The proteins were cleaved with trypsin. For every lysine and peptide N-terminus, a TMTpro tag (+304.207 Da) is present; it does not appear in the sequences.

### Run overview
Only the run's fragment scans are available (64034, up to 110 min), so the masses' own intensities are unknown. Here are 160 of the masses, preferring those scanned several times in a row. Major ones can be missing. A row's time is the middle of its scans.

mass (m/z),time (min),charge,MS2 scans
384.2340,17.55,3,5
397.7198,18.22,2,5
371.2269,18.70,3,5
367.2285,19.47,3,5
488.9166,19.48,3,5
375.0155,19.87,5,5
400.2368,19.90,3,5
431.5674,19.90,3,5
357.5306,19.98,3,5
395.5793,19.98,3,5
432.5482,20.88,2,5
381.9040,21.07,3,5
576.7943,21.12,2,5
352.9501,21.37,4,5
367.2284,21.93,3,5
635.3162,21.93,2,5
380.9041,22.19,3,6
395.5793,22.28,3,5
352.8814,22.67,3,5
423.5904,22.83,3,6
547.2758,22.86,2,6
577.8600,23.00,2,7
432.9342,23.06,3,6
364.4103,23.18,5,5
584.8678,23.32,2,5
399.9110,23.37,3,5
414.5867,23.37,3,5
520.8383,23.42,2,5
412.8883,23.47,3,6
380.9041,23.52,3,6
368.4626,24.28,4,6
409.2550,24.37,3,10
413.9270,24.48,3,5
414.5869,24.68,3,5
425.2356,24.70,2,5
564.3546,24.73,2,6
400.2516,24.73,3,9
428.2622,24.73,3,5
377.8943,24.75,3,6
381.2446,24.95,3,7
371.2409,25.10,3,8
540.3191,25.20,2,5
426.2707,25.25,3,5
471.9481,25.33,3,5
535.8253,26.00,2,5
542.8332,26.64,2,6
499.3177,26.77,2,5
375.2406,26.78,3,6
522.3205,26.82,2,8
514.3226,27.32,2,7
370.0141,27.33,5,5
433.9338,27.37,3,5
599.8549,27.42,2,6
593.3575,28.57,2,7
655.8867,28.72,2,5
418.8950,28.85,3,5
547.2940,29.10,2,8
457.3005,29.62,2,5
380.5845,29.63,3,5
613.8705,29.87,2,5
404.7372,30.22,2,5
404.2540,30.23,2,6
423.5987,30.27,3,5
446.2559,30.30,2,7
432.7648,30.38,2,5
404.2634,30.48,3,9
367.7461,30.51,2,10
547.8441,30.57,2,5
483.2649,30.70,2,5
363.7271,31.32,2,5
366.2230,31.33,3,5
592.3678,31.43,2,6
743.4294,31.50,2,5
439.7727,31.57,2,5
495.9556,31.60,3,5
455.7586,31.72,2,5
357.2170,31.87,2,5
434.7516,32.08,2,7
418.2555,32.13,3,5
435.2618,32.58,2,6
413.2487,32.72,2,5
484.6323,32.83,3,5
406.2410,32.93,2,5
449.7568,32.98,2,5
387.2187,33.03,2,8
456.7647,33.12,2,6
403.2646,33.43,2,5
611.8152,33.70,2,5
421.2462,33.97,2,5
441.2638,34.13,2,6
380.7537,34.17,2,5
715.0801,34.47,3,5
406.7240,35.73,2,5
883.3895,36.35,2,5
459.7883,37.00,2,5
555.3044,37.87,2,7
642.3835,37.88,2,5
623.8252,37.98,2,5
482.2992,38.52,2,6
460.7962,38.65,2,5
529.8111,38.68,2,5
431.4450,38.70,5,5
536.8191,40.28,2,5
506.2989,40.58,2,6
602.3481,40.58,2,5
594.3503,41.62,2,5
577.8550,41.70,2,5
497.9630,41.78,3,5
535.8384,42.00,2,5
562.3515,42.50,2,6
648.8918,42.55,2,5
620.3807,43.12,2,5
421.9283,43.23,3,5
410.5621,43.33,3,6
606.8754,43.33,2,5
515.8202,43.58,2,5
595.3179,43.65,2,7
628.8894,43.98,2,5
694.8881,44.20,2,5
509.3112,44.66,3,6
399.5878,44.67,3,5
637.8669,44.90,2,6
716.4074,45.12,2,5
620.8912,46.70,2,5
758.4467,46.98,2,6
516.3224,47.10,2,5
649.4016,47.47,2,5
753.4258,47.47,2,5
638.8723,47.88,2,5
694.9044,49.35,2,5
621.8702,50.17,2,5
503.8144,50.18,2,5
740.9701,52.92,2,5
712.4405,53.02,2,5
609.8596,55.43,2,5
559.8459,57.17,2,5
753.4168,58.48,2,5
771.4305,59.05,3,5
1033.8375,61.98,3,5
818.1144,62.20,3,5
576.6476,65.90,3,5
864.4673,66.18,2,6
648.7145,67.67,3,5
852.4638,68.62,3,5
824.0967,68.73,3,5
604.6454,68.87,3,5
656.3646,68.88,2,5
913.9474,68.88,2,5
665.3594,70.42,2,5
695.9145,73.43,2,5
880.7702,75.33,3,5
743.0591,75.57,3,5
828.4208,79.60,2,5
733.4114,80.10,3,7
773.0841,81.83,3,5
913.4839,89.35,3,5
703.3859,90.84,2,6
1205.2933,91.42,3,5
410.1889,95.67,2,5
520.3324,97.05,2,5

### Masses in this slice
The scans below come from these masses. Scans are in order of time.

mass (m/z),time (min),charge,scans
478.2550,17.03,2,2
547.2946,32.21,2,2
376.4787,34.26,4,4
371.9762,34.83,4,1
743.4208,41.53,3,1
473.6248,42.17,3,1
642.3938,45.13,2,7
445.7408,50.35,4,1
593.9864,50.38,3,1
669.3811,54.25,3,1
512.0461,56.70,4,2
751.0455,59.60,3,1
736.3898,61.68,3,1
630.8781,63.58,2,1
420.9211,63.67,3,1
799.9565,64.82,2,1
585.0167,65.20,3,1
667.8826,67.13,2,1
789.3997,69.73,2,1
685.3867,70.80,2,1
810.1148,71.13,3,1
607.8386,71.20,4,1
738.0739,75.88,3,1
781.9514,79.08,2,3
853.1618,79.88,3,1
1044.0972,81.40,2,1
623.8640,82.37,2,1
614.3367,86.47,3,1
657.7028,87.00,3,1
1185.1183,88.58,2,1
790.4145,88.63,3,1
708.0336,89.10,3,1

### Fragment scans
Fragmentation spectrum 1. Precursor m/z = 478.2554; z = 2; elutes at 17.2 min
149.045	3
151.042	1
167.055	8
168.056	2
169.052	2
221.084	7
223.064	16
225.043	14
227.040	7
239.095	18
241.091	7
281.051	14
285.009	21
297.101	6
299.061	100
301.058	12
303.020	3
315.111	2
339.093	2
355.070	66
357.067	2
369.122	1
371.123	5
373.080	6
Candidate: no peptide assigned

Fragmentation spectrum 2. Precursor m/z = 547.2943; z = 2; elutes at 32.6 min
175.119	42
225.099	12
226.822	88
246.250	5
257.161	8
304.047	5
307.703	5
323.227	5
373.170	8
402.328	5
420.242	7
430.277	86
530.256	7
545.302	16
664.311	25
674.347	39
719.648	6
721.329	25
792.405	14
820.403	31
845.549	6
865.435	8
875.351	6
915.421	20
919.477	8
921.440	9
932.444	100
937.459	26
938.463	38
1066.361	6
Candidate: DEDGVVR (prob. 0.99)
Annotated peaks: y1 (175.119), y2-NH3 (257.161), b1 (420.242), y4 (430.277), y5 (545.302), b3 (664.311), y6 (674.347), b4 (721.329), a5 (792.405), b5 (820.403), b6 (919.477)

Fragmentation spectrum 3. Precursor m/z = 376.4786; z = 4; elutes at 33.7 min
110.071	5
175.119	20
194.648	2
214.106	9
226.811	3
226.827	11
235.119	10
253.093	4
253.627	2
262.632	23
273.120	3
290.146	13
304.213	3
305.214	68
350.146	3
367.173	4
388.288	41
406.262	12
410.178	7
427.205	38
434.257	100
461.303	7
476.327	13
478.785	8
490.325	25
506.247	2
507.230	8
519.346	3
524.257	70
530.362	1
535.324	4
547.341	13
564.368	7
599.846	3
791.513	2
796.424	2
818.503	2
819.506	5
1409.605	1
Candidate: ELKPHDR (prob. 0.99)
Annotated peaks: imm H (110.071), y1 (175.119), y3++ (214.106), int. PH (235.119), int. HD (253.093), y4-H2O++ (253.627), y4++ (262.632), y2-NH3 (273.120), y2 (290.146), cleaved tag (305.214), int. PHD (350.146), a1 (406.262), y3-NH3 (410.178), y3 (427.205), b1 (434.257), y5++ (478.785), b3++ (490.325), y4-H2O (506.247), y4-NH3 (507.230), a2 (519.346), y4 (524.257), int. KP (530.362), y6++ (535.324), b2 (547.341)

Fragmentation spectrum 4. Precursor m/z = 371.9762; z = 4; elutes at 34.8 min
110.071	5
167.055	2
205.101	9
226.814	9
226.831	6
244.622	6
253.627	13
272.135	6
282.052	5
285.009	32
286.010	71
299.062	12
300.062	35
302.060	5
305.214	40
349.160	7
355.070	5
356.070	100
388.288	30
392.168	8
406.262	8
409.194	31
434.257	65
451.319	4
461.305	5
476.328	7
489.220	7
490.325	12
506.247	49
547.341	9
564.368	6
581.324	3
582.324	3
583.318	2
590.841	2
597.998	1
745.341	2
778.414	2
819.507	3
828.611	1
Against scan 3, this peptide measures about 18.01 Da lighter. Recurring here: that scan's b1, b2 and b3++. Moved by the same mass, divided by the ion's charge: that scan's y2 to 272.135, y3 to 409.194, y3++ to 205.101, y4 to 506.247, y4++ to 253.627.
Candidate: ELKPHD(-h2o)R (prob. 0.85); alternatively something unlisted (prob. 0.15)
Annotated peaks: imm H (110.071), y3++ (205.101), y4-H2O++ (244.622), y4++ (253.627), y2 (272.135), cleaved tag (305.214), y3-NH3 (392.168), a1 (406.262), y3 (409.194), b1 (434.257), y4-NH3 (489.220), b3++ (490.325), y4 (506.247), b2 (547.341)

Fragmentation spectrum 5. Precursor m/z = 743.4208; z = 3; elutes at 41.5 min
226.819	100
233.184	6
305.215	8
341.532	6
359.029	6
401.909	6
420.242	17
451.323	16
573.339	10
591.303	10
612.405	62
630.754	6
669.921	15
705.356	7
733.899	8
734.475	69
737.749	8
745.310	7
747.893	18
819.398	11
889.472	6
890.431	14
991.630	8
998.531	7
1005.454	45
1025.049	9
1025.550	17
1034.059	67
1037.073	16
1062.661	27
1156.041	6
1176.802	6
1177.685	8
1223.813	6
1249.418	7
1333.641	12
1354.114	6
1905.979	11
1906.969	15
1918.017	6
Candidate: DGNNNAN(deam)GKPSVK (prob. 0.99)
Annotated peaks: cleaved tag (305.215), b1 (420.242), y1 (451.323), b3 (591.303), y6++ (612.405), y7++ (669.921), b4 (705.356), y4 (734.475), precursor-NH3+++ (737.749), b9++ (747.893), b5 (819.398), b12++ (889.472), b6 (890.431), b7 (1005.454), y6 (1223.813)

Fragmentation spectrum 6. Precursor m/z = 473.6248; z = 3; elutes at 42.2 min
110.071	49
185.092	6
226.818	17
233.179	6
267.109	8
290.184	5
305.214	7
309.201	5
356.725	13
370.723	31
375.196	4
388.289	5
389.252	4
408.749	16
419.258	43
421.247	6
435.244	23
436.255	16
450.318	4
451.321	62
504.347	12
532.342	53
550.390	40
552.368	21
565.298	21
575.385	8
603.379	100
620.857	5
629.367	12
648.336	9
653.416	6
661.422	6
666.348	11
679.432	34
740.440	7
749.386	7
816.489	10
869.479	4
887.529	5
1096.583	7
Candidate: NIAHQ(deam)VK (prob. 0.99)
Annotated peaks: imm H (110.071), int. HQ(deam) (267.109), cleaved tag (305.214), b4++ (370.723), y4++ (408.749), b1 (419.258), b5++ (435.244), y1 (451.321), a2 (504.347), b2 (532.342), y2 (550.390), a3 (575.385), b3 (603.379), y3-H2O (661.422), y3 (679.432), b4 (740.440), y4 (816.489), b5 (869.479), y5 (887.529)

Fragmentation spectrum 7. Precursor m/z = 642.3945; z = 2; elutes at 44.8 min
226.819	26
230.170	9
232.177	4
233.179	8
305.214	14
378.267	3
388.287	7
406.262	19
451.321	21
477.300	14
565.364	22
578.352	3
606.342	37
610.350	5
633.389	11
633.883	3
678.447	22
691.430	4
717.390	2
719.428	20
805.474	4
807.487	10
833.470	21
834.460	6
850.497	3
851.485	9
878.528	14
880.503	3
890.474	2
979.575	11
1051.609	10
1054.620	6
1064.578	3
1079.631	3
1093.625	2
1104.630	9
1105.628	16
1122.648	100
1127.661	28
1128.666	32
Candidate: TAQ(deam)LGGK (prob. 0.60); alternatively TALQ(deam)GGK (prob. 0.15); alternatively something unlisted (prob. 0.25)
The peaks leave doubt about the order of one residue pair.
Annotated peaks, taking the likeliest candidate: cleaved tag (305.214), a1 (378.267), b1 (406.262), y1 (451.321), b2 (477.300), y3 (565.364), a3 (578.352), b3 (606.342), precursor-H2O++ (633.389), precursor-NH3++ (633.883), y4 (678.447), a4 (691.430), b4 (719.428), a6 (805.474), y5 (807.487), b6 (833.470), y6 (878.528)

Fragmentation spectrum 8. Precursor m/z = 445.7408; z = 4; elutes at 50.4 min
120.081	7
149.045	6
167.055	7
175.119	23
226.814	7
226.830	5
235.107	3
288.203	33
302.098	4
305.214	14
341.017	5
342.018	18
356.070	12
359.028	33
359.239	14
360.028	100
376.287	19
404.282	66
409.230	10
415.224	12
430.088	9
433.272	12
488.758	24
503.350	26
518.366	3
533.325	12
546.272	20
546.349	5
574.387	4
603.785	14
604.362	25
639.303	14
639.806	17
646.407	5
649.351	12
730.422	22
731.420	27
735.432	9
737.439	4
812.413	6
Candidate: VVADDFYTRPHR (prob. 0.99)
Annotated peaks: imm F (120.081), y1 (175.119), int. ADD (302.098), cleaved tag (305.214), a1 (376.287), b1 (404.282), y3 (409.230), y6++ (415.224), y7++ (488.758), b2 (503.350), y8++ (546.272), b3 (574.387), y9++ (603.785), y10++ (639.303), y10++ isotope (639.806), y5-NH3 (649.351), y6-NH3 (812.413)

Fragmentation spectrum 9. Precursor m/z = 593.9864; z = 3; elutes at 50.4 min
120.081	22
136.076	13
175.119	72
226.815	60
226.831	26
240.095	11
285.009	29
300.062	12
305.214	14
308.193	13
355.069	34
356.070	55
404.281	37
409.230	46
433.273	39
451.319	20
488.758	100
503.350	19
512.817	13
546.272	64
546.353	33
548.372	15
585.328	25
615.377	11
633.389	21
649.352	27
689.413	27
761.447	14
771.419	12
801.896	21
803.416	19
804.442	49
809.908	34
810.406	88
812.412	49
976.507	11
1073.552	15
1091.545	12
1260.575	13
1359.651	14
The same neutral mass as scan 8, in a different charge state and at about the same time. The peaks in common include scan 8's b1, b2, y1, y3, y7++ and y8++.
Candidate: VVADDFYTRPHR (prob. 0.99)
Annotated peaks: imm F (120.081), imm Y (136.076), y1 (175.119), cleaved tag (305.214), b1 (404.281), y3 (409.230), y7++ (488.758), b2 (503.350), y8++ (546.272), y5-NH3 (649.352), b4 (689.413), b11++ (803.416), b5 (804.442), y6-NH3 (812.412), y7 (976.507), y8 (1091.545), y10-NH3 (1260.575), y11-NH3 (1359.651)

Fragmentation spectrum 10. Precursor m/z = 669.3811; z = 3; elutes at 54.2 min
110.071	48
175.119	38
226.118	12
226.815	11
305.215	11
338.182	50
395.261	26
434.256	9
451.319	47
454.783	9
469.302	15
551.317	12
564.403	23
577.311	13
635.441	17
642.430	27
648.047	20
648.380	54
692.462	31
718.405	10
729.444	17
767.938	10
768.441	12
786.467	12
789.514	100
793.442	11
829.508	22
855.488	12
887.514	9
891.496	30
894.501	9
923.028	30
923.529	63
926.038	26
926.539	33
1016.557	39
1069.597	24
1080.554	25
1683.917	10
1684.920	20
Candidate: M(ox)VLETGEHPGALK (prob. 0.99)
Annotated peaks: imm H (110.071), int. PGA (226.118), cleaved tag (305.215), y5++ (395.261), y1 (451.319), b2 (551.317), y2 (564.403), y3 (635.441), precursor-CH4SO+++ (648.047), y4 (692.462), b4-CH4SO (729.444), y5 (789.514), b4 (793.442), b6-CH4SO (887.514), b7-CH4SO (1016.557), b7 (1080.554)

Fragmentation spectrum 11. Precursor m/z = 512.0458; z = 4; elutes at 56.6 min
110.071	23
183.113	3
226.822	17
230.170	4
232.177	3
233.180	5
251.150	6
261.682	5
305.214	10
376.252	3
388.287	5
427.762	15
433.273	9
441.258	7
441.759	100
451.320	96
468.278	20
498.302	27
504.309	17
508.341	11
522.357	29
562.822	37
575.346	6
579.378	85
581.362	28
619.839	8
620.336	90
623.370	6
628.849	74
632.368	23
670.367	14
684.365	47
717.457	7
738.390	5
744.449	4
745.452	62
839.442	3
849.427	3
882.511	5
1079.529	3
Candidate: AGAAGLHIEDQVGAK (prob. 0.99)
Annotated peaks: imm H (110.071), int. LH (251.150), y2++ (261.682), cleaved tag (305.214), b1 (376.252), b2 (433.273), b7++ (441.759), y1 (451.320), b8++ (498.302), b3 (504.309), y2 (522.357), b9++ (562.822), b4 (575.346), y3 (579.378), b10++ (620.336), b5 (632.368), b11++ (684.365), a6 (717.457), b6 (745.452), b7 (882.511)

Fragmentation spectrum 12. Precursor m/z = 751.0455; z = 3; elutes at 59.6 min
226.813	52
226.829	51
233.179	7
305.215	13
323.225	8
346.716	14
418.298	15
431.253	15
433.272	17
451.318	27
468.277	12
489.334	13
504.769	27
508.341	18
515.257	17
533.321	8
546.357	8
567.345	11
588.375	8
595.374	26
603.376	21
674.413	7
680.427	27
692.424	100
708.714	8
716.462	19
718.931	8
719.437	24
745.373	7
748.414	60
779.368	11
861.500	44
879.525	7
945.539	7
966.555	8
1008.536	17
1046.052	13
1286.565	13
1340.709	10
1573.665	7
Candidate: IAGSDIM(ox)MSDAM(ox)PSGK (prob. 0.55); alternatively IAGSDIM(ox)M(ox)SDAMPSGK (prob. 0.40)
The peaks do not settle the modification site.
Annotated peaks, taking the likeliest candidate: cleaved tag (305.215), y4++ (346.716), b1 (418.298), y1 (451.318), b2 (489.334), y2 (508.341), b3 (546.357), y3 (595.374), y4-H2O (674.413), y4 (692.424), precursor-NH3+++ (745.373), b5 (748.414), b6 (861.500), b7 (1008.536)

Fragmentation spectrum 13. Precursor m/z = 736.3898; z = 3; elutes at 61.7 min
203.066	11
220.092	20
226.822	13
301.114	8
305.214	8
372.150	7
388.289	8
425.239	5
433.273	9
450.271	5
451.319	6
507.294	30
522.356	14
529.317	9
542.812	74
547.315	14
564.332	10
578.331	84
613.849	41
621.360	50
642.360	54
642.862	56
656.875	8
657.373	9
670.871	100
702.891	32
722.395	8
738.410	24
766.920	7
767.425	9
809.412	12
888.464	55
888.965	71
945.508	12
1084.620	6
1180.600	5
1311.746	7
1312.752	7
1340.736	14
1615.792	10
Candidate: GANFDKYAGQDIVSN (prob. 0.99)
Annotated peaks: y2-NH3 (203.066), y2 (220.092), int. GQD (301.114), cleaved tag (305.214), int. AGQD (372.150), b2 (433.273), b3 (547.315), b6++ (621.360), b7++ (702.891), b8++ (738.410), b9++ (766.920), b9++ isotope (767.425), b5 (809.412), b11++ (888.464), b11++ isotope (888.965)

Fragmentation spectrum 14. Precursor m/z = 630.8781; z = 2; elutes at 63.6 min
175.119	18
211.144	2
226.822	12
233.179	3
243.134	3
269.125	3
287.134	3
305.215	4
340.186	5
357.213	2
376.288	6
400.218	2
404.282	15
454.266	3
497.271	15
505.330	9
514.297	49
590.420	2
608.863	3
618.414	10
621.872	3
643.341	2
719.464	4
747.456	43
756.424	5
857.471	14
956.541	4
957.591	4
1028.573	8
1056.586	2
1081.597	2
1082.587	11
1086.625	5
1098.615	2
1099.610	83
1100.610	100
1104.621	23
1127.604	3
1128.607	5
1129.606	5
Candidate: VTLEPLER (prob. 0.99)
Annotated peaks: y1 (175.119), int. PL (211.144), int. LE (243.134), y2-NH3 (287.134), cleaved tag (305.215), int. LEP (340.186), a1 (376.288), y3-NH3 (400.218), b1 (404.282), y4-NH3 (497.271), b2 (505.330), y4 (514.297), a3 (590.420), b3 (618.414), precursor-H2O++ (621.872), y5 (643.341), a4 (719.464), b4 (747.456), y6 (756.424), y7 (857.471), b6 (957.591)

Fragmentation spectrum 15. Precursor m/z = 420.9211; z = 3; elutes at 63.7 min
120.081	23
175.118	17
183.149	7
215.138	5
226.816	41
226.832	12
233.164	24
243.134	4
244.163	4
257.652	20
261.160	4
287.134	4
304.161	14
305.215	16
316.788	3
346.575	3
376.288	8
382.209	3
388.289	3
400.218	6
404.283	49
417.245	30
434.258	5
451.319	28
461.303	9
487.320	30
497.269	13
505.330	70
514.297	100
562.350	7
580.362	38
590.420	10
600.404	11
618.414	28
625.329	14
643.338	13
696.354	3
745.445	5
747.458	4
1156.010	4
Same neutral mass as scan 14, at another charge and at about the same time. The peaks in common include scan 14's b1, b2, b3, b4, y1, y4 and y5.
Candidate: VTLEPLER (prob. 0.99)
Annotated peaks: y1 (175.118), int. TL (215.138), int. LE (243.134), y4++ (257.652), y2-NH3 (287.134), y2 (304.161), cleaved tag (305.215), a1 (376.288), y3-NH3 (400.218), b1 (404.283), y3 (417.245), b2-H2O (487.320), y4-NH3 (497.269), b2 (505.330), y4 (514.297), a3 (590.420), b3-H2O (600.404), b3 (618.414), y5-H2O (625.329), y5 (643.338), b4 (747.458)

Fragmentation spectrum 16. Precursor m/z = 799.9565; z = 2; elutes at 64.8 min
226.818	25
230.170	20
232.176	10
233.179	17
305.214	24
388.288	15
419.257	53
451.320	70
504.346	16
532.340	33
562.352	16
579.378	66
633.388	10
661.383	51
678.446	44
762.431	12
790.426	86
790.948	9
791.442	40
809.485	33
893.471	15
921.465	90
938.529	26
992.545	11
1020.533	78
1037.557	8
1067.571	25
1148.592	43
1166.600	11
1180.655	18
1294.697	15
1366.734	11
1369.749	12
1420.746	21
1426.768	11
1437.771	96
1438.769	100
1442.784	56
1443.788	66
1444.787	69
Candidate: NLEEMVQK (prob. 0.99)
Annotated peaks: cleaved tag (305.214), b1 (419.257), y1 (451.320), a2 (504.346), b2 (532.340), y2-NH3 (562.352), y2 (579.378), a3 (633.388), b3 (661.383), y3 (678.446), a4 (762.431), b4 (790.426), precursor-H2O++ (790.948), precursor-NH3++ (791.442), y4 (809.485), a5 (893.471), b5 (921.465), y5 (938.529), a6 (992.545), b6 (1020.533), y6 (1067.571), b7 (1148.592), y7 (1180.655)

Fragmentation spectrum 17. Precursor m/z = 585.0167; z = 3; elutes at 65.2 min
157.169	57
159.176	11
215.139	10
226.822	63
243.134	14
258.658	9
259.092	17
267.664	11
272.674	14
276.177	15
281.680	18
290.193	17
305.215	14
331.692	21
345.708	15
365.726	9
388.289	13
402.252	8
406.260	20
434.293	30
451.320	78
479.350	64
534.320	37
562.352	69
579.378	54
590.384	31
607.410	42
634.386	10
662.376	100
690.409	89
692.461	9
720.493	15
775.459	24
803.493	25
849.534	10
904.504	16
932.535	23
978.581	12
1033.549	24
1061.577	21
Candidate: EQ(deam)VLEEIRK (prob. 0.95)
Annotated peaks: cleaved tag (305.215), a1 (406.260), y1-NH3 (434.293), y1 (451.320), y2-NH3 (590.384), y2 (607.410), a3 (634.386), b3 (662.376), y3 (720.493), b4 (775.459), y4 (849.534), b5 (904.504), y5 (978.581), b6 (1033.549)

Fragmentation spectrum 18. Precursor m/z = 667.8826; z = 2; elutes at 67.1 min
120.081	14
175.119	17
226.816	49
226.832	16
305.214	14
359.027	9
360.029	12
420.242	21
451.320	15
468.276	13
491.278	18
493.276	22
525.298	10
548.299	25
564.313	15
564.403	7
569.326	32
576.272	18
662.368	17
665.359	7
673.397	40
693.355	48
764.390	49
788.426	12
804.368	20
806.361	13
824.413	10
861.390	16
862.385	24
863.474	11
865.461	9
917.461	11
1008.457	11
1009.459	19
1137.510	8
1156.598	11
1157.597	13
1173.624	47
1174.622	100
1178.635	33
Candidate: LEDLNSLAR (prob. 0.90)
Annotated peaks: y1 (175.119), cleaved tag (305.214), b3 (662.368), y6 (673.397), y7 (788.426), y8 (917.461)
Looks chimeric with: GMAEAVQFGPMGEQSR (3+), giving b2 (493.276), b3 (564.313), y5 (576.272), b4 (693.355), b5 (764.390), y7 (804.368), y8 (861.390), y9 (1008.457)

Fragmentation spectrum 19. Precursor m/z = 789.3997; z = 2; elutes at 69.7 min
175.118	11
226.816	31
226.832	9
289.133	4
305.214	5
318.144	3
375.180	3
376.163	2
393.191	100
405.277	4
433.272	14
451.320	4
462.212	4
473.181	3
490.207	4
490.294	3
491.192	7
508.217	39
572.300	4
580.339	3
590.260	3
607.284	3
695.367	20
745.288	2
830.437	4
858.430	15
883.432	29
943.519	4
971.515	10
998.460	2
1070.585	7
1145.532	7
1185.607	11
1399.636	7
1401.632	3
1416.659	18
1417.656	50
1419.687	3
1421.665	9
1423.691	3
Candidate: QFDYLVN(deam)SMR (prob. 0.99)
Annotated peaks: y1 (175.118), y2-NH3 (289.133), cleaved tag (305.214), y3-H2O (375.180), y3-NH3 (376.163), y3 (393.191), a1 (405.277), b1 (433.272), y4-H2O (490.207), y4-NH3 (491.192), y4 (508.217), b2 (580.339), y5-NH3 (590.260), y5 (607.284), b3 (695.367), a4 (830.437), b4 (858.430), y7 (883.432), a5 (943.519), b5 (971.515), y8 (998.460), b6 (1070.585), y9 (1145.532), b7 (1185.607)

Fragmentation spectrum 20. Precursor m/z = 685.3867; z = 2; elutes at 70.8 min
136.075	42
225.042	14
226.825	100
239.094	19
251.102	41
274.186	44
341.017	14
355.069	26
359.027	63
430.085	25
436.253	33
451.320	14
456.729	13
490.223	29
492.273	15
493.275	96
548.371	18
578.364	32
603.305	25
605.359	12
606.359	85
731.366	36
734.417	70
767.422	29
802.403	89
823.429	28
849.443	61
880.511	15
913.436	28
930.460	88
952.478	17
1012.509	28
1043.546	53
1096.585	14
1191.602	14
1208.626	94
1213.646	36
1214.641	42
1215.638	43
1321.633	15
Candidate: IQ(deam)GYLSEVR (prob. 0.75); alternatively something unlisted (prob. 0.25)
Annotated peaks: imm Y (136.075), y2 (274.186), b4 (767.422), y7 (823.429), b5 (880.511), y8 (952.478), b7 (1096.585)

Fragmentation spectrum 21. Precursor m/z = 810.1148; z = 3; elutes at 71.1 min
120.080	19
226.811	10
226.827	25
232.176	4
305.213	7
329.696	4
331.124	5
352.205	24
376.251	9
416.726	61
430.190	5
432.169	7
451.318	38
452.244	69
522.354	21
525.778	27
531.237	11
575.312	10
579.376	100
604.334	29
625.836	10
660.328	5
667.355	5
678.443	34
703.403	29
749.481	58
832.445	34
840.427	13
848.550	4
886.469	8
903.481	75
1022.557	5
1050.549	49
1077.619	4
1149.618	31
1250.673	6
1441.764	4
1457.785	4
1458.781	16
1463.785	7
Candidate: AGGNVEAFVTTDNVAVGAK (prob. 0.99)
Annotated peaks: imm F (120.080), cleaved tag (305.213), int. TDN (331.124), b1 (376.251), int. TDNV (430.190), int. TTDN (432.169), y1 (451.318), y2 (522.354), y3 (579.376), b4 (604.334), y4 (678.443), b5 (703.403), y5 (749.481), b6 (832.445), y6 (848.550), b7 (903.481), a8 (1022.557), b8 (1050.549), y8 (1077.619), b9 (1149.618), b10 (1250.673)

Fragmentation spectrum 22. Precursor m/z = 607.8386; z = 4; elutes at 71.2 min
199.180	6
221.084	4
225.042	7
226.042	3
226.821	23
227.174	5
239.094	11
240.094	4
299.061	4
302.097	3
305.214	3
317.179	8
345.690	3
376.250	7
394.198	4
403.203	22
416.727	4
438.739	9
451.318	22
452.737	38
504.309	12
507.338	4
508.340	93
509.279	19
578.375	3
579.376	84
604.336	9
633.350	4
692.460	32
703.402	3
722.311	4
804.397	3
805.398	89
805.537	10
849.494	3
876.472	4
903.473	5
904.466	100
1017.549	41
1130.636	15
Same neutral mass as scan 21, at another charge and at about the same time. Recurring here: that scan's b1, b4, b5, y1 and y3.
Candidate: AGGNVEAFVTTDNVAVGAK (prob. 0.85); alternatively something unlisted (prob. 0.15)
Annotated peaks: cleaved tag (305.214), b1 (376.250), y1 (451.318), y3 (579.376), b4 (604.336), b5 (703.402)

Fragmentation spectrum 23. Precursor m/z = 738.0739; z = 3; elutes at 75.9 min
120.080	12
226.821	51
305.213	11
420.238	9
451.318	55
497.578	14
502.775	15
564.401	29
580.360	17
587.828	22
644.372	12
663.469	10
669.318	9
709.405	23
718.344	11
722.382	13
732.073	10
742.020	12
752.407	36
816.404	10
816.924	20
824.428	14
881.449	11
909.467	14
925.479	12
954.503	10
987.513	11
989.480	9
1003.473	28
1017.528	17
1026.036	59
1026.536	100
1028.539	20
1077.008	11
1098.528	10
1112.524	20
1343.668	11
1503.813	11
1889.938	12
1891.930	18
Candidate: DRWLELGLTDEEK (prob. 0.99)
Annotated peaks: cleaved tag (305.213), b1 (420.238), y1 (451.318), b5++ (502.775), y2 (580.360), b7++ (587.828), b8++ (644.372), y3 (709.405), precursor-H2O+++ (732.073), b10++ (752.407), b11++ (816.924), y4 (824.428), b12++ (881.449), y5 (925.479), b5-NH3 (987.513), b10 (1503.813)

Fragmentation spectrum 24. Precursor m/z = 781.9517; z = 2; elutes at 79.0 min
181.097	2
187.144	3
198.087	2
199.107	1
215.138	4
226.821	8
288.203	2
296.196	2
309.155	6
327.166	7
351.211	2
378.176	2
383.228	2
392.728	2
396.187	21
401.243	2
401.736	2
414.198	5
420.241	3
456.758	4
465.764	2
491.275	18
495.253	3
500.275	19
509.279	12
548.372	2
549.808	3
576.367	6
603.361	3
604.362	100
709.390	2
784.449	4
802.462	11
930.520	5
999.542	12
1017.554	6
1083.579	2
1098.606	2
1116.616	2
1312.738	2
Candidate: DAIPTQSVLTIT (prob. 0.99)
Annotated peaks: int. PT-H2O (181.097), int. PT (199.107), y2-H2O (215.138), int. PTQ-H2O (309.155), int. PTQ (327.166), int. AIPT (383.228), int. PTQS (414.198), b1 (420.241), b2 (491.275), a3 (576.367), b3 (604.362), b5-H2O (784.449), b5 (802.462), b6 (930.520), b7-H2O (999.542), b7 (1017.554), b8-H2O (1098.606), b8 (1116.616), b10-H2O (1312.738)

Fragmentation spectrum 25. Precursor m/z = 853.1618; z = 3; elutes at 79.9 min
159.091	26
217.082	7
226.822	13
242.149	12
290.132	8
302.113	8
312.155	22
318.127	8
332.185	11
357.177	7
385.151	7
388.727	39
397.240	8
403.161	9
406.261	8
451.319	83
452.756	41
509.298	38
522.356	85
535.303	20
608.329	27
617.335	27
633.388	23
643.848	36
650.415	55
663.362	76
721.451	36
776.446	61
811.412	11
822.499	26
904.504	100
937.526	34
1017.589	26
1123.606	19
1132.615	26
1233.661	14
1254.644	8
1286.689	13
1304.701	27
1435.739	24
Candidate: no reliable match
Seems to contain ions of: TEQLQLDTAMWDTAQAK (3+), giving y1 (451.319), y2 (522.356), b2 (535.303), y3 (650.415), b3 (663.362), y4 (721.451), b4 (776.446), y5 (822.499), b5 (904.504), y6 (937.526), b6 (1017.589), y7 (1123.606), b7 (1132.615), b8 (1233.661), y8 (1254.644), b9 (1304.701), b10 (1435.739)

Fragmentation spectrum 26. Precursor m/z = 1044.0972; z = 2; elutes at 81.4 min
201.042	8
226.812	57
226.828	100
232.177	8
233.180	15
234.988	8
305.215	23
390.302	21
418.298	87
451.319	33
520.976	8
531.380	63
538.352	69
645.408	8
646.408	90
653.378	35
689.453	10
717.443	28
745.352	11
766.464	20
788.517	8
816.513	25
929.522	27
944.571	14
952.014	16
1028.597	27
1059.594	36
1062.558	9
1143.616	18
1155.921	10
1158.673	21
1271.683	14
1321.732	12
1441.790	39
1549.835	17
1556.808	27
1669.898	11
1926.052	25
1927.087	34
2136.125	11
Candidate: LIN(deam)AVQDVYLDSK (prob. 0.99)
Annotated peaks: cleaved tag (305.215), a1 (390.302), b1 (418.298), y1 (451.319), b2 (531.380), y2 (538.352), b3 (646.408), y3 (653.378), a4 (689.453), b4 (717.443), y4 (766.464), a5 (788.517), b5 (816.513), y5 (929.522), b6 (944.571), y6 (1028.597), b7 (1059.594), y7 (1143.616), b8 (1158.673), y8 (1271.683), b9 (1321.732), y10 (1441.790), b11 (1549.835), y11 (1556.808), y12 (1669.898)

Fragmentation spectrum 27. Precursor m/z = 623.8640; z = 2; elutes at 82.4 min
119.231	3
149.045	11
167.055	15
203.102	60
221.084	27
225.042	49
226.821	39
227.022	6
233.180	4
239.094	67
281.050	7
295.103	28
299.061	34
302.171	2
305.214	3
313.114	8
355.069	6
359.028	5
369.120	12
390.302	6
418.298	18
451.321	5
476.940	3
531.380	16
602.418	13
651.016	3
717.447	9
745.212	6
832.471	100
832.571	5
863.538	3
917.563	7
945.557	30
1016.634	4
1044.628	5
Candidate: LLADDIVPS (prob. 0.99)
Annotated peaks: y2 (203.102), y3 (302.171), cleaved tag (305.214), a1 (390.302), b1 (418.298), b2 (531.380), b3 (602.418), b4 (717.447), b5 (832.471), a6 (917.563), b6 (945.557), a7 (1016.634), b7 (1044.628)

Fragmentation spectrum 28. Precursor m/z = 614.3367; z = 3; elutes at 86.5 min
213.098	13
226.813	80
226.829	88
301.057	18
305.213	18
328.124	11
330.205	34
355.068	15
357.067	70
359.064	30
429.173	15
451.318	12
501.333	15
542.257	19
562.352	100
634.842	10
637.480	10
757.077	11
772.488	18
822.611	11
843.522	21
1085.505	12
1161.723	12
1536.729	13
Candidate: GSLPIALDEVITDGH (prob. 0.99)
Annotated peaks: y2 (213.098), cleaved tag (305.213), y3 (328.124), y4 (429.173), y5 (542.257), b3 (562.352), b5 (772.488), b6 (843.522)

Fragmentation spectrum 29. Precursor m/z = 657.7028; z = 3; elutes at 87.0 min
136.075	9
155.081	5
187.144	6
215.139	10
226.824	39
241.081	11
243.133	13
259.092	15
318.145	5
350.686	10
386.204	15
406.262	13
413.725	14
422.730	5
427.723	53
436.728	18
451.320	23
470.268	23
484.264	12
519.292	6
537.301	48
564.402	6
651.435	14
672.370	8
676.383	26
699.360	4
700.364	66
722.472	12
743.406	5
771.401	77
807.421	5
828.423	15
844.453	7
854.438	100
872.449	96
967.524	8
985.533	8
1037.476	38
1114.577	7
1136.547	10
Candidate: ELEMDDVIASLK (prob. 0.99)
Annotated peaks: a1 (406.262), y1 (451.320), y2 (564.402), y3 (651.435), b3 (676.383), y4 (722.472), b4 (807.421), b6 (1037.476), b7 (1136.547)

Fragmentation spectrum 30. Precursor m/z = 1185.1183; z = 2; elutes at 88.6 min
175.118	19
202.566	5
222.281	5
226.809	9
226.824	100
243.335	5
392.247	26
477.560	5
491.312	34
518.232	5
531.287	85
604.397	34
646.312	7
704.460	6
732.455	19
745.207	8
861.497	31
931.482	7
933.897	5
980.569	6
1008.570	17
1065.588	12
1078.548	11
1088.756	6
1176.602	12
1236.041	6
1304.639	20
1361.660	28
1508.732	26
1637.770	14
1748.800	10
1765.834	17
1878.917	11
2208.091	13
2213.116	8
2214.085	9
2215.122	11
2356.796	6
Candidate: SVIQEFGPEFLTADGALDR (prob. 0.99)
Annotated peaks: y1 (175.118), b1 (392.247), b2 (491.312), y5 (531.287), b3 (604.397), y6 (646.312), a4 (704.460), b4 (732.455), b5 (861.497), y9 (931.482), a6 (980.569), b6 (1008.570), b7 (1065.588), y10 (1078.548), precursor-NH3++ (1176.602), y12 (1304.639), y13 (1361.660), y14 (1508.732), y15 (1637.770), y16-NH3 (1748.800), y16 (1765.834), y17 (1878.917)

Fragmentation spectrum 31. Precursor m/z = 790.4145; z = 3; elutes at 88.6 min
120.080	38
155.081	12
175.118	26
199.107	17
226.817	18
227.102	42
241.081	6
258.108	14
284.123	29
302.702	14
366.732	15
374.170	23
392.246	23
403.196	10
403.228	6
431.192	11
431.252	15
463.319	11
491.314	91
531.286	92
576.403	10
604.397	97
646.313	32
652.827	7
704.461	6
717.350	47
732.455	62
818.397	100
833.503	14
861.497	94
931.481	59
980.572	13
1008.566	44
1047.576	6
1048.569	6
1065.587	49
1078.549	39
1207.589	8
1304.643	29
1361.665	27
Same neutral mass as scan 30, in a different charge state and at about the same time. Shared peaks include scan 30's b7, y1, y5, y6, y9, y10, y12 and y13.
Candidate: SVIQEFGPEFLTADGALDR (prob. 0.99)
Annotated peaks: imm F (120.080), int. GP (155.081), y1 (175.118), int. PE-CO (199.107), int. PE (227.102), int. QE (258.108), int. GPE (284.123), int. PEF (374.170), b1 (392.246), y3 (403.228), int. EFGP (431.192), a2 (463.319), b2 (491.314), y5 (531.286), a3 (576.403), b3 (604.397), y6 (646.313), y12++ (652.827), a4 (704.461), y7 (717.350), b4 (732.455), y8 (818.397), a5 (833.503), b5 (861.497), y9 (931.481), a6 (980.572), b6 (1008.566), b7-H2O (1047.576), b7-NH3 (1048.569), b7 (1065.587), y10 (1078.549), y11 (1207.589), y12 (1304.643), y13 (1361.665)

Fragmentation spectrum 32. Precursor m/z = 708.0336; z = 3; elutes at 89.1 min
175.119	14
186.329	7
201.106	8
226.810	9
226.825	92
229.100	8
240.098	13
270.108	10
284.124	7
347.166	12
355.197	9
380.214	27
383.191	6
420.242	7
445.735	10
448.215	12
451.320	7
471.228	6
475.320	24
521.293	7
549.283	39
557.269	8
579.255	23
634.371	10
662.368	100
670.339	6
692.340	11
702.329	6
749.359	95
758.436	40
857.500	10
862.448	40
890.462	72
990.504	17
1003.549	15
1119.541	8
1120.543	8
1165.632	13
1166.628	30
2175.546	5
Candidate: DELPMLEQIGIMTGDR (prob. 0.99)
Annotated peaks: y1 (175.119), int. PM-CO (201.106), int. PM (229.100), y3 (347.166), b1 (420.242), y4 (448.215), int. ELPM (471.228), a2 (521.293), b2 (549.283), y5 (579.255), a3 (634.371), b3 (662.368), y6 (692.340), y7 (749.359), y8 (862.448), b5 (890.462), y9 (990.504), b6 (1003.549), y10 (1119.541), y10 isotope (1120.543)

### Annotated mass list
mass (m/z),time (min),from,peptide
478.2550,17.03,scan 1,unlabelled
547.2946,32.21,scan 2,DEDGVVR
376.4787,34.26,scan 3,ELKPHDR
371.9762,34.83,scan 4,ELKPHD(-h2o)R
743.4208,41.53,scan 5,DGNNNAN(deam)GKPSVK
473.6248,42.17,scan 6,NIAHQ(deam)VK
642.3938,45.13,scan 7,TAQ(deam)LGGK (uncertain)
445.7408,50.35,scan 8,VVADDFYTRPHR
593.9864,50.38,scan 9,VVADDFYTRPHR
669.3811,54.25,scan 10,M(ox)VLETGEHPGALK
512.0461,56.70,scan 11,AGAAGLHIEDQVGAK
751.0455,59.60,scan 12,IAGSDIM(ox)MSDAM(ox)PSGK (site uncertain)
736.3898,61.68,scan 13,GANFDKYAGQDIVSN
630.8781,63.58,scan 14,VTLEPLER
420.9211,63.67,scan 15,VTLEPLER
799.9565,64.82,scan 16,NLEEMVQK
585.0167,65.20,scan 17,EQ(deam)VLEEIRK
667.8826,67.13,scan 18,LEDLNSLAR
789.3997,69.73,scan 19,QFDYLVN(deam)SMR
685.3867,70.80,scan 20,IQ(deam)GYLSEVR (uncertain)
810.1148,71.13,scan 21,AGGNVEAFVTTDNVAVGAK
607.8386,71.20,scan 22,AGGNVEAFVTTDNVAVGAK
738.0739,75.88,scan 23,DRWLELGLTDEEK
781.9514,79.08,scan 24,DAIPTQSVLTIT
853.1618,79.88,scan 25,unlabelled
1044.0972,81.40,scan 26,LIN(deam)AVQDVYLDSK
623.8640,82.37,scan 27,LLADDIVPS
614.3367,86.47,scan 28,GSLPIALDEVITDGH
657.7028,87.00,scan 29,ELEMDDVIASLK
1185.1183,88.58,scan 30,SVIQEFGPEFLTADGALDR
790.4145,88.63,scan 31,SVIQEFGPEFLTADGALDR
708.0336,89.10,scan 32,DELPMLEQIGIMTGDR